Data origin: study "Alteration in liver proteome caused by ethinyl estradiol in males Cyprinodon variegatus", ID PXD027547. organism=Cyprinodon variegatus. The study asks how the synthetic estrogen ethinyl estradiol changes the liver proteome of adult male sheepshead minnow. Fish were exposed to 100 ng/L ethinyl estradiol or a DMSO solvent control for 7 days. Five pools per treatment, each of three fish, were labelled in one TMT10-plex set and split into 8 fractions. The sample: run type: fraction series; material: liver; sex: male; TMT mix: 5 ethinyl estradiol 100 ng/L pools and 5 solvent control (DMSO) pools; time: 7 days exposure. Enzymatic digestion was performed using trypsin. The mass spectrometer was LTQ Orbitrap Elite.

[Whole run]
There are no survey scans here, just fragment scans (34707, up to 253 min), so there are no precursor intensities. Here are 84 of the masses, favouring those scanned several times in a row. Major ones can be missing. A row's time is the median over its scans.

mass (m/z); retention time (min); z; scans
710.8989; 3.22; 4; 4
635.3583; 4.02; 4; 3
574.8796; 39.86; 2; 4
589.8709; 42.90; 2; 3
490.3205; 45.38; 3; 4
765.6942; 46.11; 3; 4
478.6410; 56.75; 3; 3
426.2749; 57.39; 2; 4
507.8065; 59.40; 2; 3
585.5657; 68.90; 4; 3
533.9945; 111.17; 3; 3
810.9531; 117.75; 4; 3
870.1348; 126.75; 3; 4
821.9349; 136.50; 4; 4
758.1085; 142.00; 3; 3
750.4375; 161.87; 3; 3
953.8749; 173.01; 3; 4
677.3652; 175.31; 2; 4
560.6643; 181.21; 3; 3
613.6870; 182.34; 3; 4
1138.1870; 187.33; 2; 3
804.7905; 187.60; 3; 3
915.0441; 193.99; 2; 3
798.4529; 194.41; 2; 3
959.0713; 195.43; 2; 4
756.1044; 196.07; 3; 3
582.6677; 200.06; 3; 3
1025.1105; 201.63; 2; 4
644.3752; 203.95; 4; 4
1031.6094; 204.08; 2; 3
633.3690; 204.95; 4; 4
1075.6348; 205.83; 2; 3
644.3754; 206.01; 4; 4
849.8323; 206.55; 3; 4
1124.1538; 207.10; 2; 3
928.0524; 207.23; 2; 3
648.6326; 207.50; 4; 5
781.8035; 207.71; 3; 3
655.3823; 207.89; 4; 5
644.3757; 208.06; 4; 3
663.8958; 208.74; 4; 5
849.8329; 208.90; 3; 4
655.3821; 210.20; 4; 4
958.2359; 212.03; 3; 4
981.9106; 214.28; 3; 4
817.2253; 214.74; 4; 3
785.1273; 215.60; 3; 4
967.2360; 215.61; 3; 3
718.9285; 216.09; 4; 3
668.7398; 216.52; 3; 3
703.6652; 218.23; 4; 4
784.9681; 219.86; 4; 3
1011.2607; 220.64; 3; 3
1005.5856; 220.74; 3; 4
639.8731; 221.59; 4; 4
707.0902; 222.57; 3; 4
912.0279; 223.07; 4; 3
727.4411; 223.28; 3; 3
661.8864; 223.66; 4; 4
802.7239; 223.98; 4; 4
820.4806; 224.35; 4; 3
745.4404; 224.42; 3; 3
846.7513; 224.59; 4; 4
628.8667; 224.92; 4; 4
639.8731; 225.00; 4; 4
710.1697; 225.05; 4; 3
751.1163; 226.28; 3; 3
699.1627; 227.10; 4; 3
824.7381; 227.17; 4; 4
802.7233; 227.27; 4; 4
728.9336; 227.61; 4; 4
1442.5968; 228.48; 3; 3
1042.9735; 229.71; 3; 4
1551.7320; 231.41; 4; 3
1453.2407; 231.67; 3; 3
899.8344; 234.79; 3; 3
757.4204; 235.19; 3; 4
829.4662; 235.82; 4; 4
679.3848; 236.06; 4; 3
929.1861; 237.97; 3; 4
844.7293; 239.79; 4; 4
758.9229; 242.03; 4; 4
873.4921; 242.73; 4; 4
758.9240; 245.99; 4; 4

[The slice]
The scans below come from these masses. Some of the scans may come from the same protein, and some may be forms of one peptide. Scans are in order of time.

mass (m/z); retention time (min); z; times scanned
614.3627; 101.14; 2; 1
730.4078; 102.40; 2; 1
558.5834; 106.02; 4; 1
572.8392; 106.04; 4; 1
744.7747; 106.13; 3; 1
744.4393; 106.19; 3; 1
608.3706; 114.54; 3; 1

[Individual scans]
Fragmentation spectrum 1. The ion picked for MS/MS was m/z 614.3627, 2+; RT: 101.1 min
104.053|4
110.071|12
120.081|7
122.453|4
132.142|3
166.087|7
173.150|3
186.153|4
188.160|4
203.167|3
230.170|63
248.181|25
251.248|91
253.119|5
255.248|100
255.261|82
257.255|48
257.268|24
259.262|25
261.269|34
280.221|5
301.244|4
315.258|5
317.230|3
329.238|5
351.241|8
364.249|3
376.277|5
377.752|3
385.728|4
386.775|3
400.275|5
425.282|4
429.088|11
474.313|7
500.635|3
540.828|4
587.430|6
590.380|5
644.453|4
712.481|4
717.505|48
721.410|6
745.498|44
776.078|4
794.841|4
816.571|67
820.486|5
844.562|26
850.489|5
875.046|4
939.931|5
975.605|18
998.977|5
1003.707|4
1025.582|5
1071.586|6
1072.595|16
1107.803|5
Annotation: {"166.09": "y1", "253.12": "y2", "587.43": "b1", "644.45": "b2", "745.50": "b3", "844.56": "b4", "975.61": "b5", "717.51": "a3", "816.57": "a4", "104.05": "imm(M)", "120.08": "imm(F)", "230.17": "intact tag"}
Best match: [TMT6plex]-K[TMT6plex]GTVMSF (prob. 0.60) / none of these (prob. 0.40)

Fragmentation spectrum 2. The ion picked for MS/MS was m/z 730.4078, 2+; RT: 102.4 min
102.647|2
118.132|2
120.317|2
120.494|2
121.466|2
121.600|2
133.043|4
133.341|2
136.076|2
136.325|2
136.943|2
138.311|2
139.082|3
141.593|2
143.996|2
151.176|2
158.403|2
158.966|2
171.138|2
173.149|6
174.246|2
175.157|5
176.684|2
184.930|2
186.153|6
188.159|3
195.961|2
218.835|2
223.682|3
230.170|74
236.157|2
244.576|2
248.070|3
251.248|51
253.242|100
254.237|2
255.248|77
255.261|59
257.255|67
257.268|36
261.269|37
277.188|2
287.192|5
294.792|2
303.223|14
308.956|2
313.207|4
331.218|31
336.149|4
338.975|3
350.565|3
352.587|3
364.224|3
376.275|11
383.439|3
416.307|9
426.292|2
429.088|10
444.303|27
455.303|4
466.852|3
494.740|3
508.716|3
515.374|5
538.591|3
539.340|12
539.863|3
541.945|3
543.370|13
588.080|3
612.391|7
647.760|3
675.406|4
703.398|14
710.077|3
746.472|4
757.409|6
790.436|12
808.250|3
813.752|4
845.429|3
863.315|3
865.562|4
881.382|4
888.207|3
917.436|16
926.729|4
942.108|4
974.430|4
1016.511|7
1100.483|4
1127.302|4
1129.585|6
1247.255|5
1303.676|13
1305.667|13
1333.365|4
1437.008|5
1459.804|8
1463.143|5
Annotation: {"376.28": "y1", "539.34": "y2", "757.41": "y4", "917.44": "y5", "1016.51": "y6", "1129.59": "y7", "331.22": "b1", "444.30": "b2", "543.37": "b3", "703.40": "b4", "790.44": "b5", "426.29": "b2-H2O", "303.22": "a1", "416.31": "a2", "515.37": "a3", "675.41": "a4", "1459.80": "p", "133.04": "imm(C(cam))", "136.08": "imm(Y)", "230.17": "intact tag"}
Best match: [TMT6plex]-TLVC[Carbamidomethyl]SMYK[TMT6plex] (prob. 0.99)

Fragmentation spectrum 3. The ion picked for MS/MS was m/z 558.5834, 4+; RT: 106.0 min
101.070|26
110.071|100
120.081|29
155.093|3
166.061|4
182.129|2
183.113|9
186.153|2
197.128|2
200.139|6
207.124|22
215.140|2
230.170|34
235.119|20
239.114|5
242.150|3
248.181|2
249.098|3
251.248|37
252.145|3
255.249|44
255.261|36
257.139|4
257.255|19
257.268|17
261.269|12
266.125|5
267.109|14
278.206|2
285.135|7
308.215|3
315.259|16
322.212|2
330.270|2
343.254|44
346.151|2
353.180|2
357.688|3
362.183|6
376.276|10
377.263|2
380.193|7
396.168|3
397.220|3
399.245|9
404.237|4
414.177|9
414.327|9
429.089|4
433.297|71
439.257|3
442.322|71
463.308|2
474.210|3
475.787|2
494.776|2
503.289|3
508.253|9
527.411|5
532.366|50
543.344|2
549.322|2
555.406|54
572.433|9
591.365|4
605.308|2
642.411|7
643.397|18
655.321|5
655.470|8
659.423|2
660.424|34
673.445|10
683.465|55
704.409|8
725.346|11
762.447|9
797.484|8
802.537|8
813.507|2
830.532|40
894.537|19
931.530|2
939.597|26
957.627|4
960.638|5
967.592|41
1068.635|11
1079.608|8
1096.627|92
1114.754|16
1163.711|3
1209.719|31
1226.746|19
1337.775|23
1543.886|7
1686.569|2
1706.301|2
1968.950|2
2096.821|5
Annotation: {"376.28": "y1", "433.30": "y2", "532.37": "y3", "660.42": "y4", "797.48": "y5", "399.25": "y5(2+)", "894.54": "y6", "343.25": "b1", "442.32": "b2", "555.41": "b3", "683.47": "b4", "830.53": "b5", "967.59": "b6", "1096.63": "b7", "1209.72": "b8", "1337.78": "b9", "642.41": "y4-H2O", "643.40": "y4-NH3", "439.26": "y6-NH3(2+)", "503.29": "y7-NH3(2+)", "813.51": "b5-NH3", "475.79": "b6-NH3(2+)", "1079.61": "b7-NH3", "315.26": "a1", "414.33": "a2", "527.41": "a3", "655.47": "a4", "802.54": "a5", "939.60": "a6", "1068.64": "a7", "207.12": "int(PH-CO)", "235.12": "int(PH)", "239.11": "int(HE-CO)", "242.15": "int(IQ)", "249.10": "int(HE-H2O)", "257.14": "int(FH-CO)", "266.13": "int(HQ)", "267.11": "int(HE)", "285.14": "int(FH)", "362.18": "int(HEL-H2O)", "380.19": "int(HEL)", "396.17": "int(FHE-H2O)", "414.18": "int(FHE)", "508.25": "int(HELQ)", "101.07": "imm(Q)", "110.07": "imm(H)", "120.08": "imm(F)", "230.17": "intact tag"}
Best match: [TMT6plex]-IVIQFHELQPHQVGK[TMT6plex] (prob. 0.99)

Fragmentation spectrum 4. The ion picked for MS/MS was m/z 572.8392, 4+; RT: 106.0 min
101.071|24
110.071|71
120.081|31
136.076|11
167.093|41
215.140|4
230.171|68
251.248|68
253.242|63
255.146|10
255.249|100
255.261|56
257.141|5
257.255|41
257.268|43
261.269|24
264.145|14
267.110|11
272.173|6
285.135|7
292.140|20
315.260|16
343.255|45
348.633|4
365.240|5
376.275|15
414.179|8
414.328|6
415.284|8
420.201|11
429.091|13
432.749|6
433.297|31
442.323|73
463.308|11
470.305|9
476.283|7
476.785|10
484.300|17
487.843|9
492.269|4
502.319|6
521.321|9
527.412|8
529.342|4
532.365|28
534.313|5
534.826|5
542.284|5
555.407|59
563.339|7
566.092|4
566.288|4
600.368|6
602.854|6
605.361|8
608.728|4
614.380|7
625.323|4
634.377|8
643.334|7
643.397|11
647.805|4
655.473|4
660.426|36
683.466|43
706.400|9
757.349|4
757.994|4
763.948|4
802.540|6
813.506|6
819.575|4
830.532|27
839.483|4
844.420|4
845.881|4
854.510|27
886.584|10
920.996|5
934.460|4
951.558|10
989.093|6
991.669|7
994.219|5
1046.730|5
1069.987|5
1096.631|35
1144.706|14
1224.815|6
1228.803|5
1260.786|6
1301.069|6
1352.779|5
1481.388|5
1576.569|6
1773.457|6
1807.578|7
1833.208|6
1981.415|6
Against scan 3, the neutral mass is about 57.02 Da heavier. Shared peaks include that scan's b3, b4, b5, b7, y1, y2, y3 and y4. Moved by the same mass: scan 3's y5 to 854.51, y6 to 951.56.
Annotation: {"376.28": "y1", "433.30": "y2", "532.37": "y3", "660.43": "y4", "854.51": "y5", "951.56": "y6", "476.28": "y6(2+)", "343.26": "b1", "442.32": "b2", "555.41": "b3", "683.47": "b4", "830.53": "b5", "484.30": "b6(2+)", "1096.63": "b7", "605.36": "b8(2+)", "415.28": "y2-H2O", "643.40": "y4-NH3", "813.51": "b5-NH3", "315.26": "a1", "414.33": "a2", "527.41": "a3", "655.47": "a4", "802.54": "a5", "414.18": "int(FHE)", "420.20": "int(QPH[Carbamidomethyl])", "101.07": "imm(Q)", "110.07": "imm(H)", "120.08": "imm(F)", "230.17": "intact tag"}
Best match: [TMT6plex]-IVIQFHELQPH[Carbamidomethyl]QVGK[TMT6plex] (prob. 0.90)

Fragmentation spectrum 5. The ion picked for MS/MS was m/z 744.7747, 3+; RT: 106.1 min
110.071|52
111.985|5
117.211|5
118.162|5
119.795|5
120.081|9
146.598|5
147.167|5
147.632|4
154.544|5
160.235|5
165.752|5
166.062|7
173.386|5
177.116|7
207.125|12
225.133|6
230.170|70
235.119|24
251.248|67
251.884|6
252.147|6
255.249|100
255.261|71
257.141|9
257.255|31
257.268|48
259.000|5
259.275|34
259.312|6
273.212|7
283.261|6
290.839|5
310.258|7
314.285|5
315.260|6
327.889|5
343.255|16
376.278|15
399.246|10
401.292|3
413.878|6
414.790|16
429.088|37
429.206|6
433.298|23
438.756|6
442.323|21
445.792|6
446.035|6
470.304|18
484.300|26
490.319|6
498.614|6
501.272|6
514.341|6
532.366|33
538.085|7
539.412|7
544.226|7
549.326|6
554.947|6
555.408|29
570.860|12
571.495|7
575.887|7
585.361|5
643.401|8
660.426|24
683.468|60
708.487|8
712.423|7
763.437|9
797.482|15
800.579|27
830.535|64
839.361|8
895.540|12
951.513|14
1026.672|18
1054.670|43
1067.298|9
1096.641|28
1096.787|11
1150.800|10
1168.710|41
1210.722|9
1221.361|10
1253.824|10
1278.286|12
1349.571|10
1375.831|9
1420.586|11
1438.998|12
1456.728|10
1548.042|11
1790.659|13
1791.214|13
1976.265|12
Annotation: {"376.28": "y1", "433.30": "y2", "532.37": "y3", "660.43": "y4", "797.48": "y5", "399.25": "y5(2+)", "343.26": "b1", "442.32": "b2", "555.41": "b3", "683.47": "b4", "830.54": "b5", "484.30": "b6(2+)", "1096.64": "b7", "643.40": "y4-NH3", "315.26": "a1", "110.07": "imm(H)", "120.08": "imm(F)", "230.17": "intact tag"}
Best match: [TMT6plex]-IVIQFHELQPHQVGK[TMT6plex] with an M+1 precursor (prob. 0.99)

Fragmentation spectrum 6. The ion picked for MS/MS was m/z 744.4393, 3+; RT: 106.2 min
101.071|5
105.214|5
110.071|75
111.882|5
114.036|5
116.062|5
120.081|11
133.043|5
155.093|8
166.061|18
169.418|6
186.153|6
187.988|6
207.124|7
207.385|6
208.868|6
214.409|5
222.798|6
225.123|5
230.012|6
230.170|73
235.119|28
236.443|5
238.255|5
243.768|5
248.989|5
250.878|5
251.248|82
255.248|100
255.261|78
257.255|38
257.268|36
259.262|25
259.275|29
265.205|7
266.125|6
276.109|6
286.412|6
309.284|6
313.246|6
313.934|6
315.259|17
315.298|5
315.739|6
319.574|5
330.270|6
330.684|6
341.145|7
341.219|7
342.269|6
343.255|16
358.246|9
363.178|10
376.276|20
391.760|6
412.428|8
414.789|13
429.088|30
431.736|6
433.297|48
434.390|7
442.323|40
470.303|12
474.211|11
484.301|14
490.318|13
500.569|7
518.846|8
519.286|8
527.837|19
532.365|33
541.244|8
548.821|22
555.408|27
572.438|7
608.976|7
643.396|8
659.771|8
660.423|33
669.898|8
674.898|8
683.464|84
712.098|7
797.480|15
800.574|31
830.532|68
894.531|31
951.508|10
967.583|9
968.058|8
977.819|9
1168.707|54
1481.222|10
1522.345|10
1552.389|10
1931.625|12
The same neutral mass as scan 3, in a different charge state and at about the same time. Shared peaks include that scan's b5, b6, y1, y2, y3, y4, y5 and y6.
Annotation: {"376.28": "y1", "433.30": "y2", "532.37": "y3", "660.42": "y4", "797.48": "y5", "894.53": "y6", "343.26": "b1", "442.32": "b2", "555.41": "b3", "683.46": "b4", "830.53": "b5", "967.58": "b6", "484.30": "b6(2+)", "548.82": "b7(2+)", "643.40": "y4-NH3", "315.26": "a1", "341.22": "int(VIQ)", "363.18": "int(QPH)", "101.07": "imm(Q)", "110.07": "imm(H)", "120.08": "imm(F)", "230.17": "intact tag"}
Best match: [TMT6plex]-IVIQFHELQPHQVGK[TMT6plex] (prob. 0.99)

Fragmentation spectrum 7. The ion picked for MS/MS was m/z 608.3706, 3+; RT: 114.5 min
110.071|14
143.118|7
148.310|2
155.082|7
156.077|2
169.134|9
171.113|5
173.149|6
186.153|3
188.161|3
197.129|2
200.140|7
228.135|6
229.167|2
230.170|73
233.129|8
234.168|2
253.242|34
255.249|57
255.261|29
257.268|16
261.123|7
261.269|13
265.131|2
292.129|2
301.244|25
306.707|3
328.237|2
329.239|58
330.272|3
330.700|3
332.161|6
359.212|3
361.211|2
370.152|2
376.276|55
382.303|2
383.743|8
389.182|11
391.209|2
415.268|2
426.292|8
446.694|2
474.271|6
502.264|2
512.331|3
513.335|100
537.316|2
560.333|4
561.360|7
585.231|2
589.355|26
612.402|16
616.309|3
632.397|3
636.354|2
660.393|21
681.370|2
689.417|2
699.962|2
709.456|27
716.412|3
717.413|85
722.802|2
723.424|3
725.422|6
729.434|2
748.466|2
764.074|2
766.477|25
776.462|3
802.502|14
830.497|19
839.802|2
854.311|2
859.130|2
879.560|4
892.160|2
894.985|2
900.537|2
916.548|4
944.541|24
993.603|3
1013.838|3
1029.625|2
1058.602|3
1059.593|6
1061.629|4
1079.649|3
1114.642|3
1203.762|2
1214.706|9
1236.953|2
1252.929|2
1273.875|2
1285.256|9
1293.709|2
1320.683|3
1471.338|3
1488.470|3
Annotation: {"376.28": "y1", "513.34": "y2", "612.40": "y3", "306.71": "y3(2+)", "709.46": "y4", "766.48": "y5", "383.74": "y5(2+)", "879.56": "y6", "993.60": "y7", "329.24": "b1", "426.29": "b2", "589.36": "b3", "660.39": "b4", "717.41": "b5", "830.50": "b6", "944.54": "b7", "1114.64": "b9", "301.24": "a1", "561.36": "a3", "632.40": "a4", "689.42": "a5", "802.50": "a6", "916.55": "a7", "143.12": "int(GI-CO)", "155.08": "int(GP)", "169.13": "int(PV-CO)", "171.11": "int(GI)", "197.13": "int(PV)", "200.14": "int(IN-CO)", "228.14": "int(IN)", "233.13": "int(PY-CO)", "261.12": "int(PY)", "292.13": "int(YAG)", "332.16": "int(PYA)", "389.18": "int(PYAG)", "391.21": "int(GPVH)", "502.26": "int(PYAGI)", "616.31": "int(PYAGIN)", "110.07": "imm(H)", "230.17": "intact tag"}
Best match: [TMT6plex]-VPYAGINIGPVHK[TMT6plex] (prob. 0.99)

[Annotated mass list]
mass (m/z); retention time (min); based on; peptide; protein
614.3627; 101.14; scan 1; [TMT6plex]-K[TMT6plex]GTVMSF (uncertain); D-dopachrome decarboxylase (A0A3Q2CSB7), if the peptide is right
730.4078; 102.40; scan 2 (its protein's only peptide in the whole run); [TMT6plex]-TLVC[Carbamidomethyl]SMYK[TMT6plex]; Gamma-interferon-inducible lysosomal thiol reductase (A0A3Q2FJI5) (rests on one peptide)
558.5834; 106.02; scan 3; [TMT6plex]-IVIQFHELQPHQVGK[TMT6plex]; D-dopachrome decarboxylase (A0A3Q2CSB7)
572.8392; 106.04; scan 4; [TMT6plex]-IVIQFHELQPH[Carbamidomethyl]QVGK[TMT6plex]; D-dopachrome decarboxylase (A0A3Q2CSB7)
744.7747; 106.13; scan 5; [TMT6plex]-IVIQFHELQPHQVGK[TMT6plex] with an M+1 precursor; D-dopachrome decarboxylase (A0A3Q2CSB7)
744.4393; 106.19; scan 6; [TMT6plex]-IVIQFHELQPHQVGK[TMT6plex]; D-dopachrome decarboxylase (A0A3Q2CSB7)
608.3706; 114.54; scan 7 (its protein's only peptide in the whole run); [TMT6plex]-VPYAGINIGPVHK[TMT6plex]; Eukaryotic translation initiation factor 5B (A0A3Q2EE39) (rests on one peptide)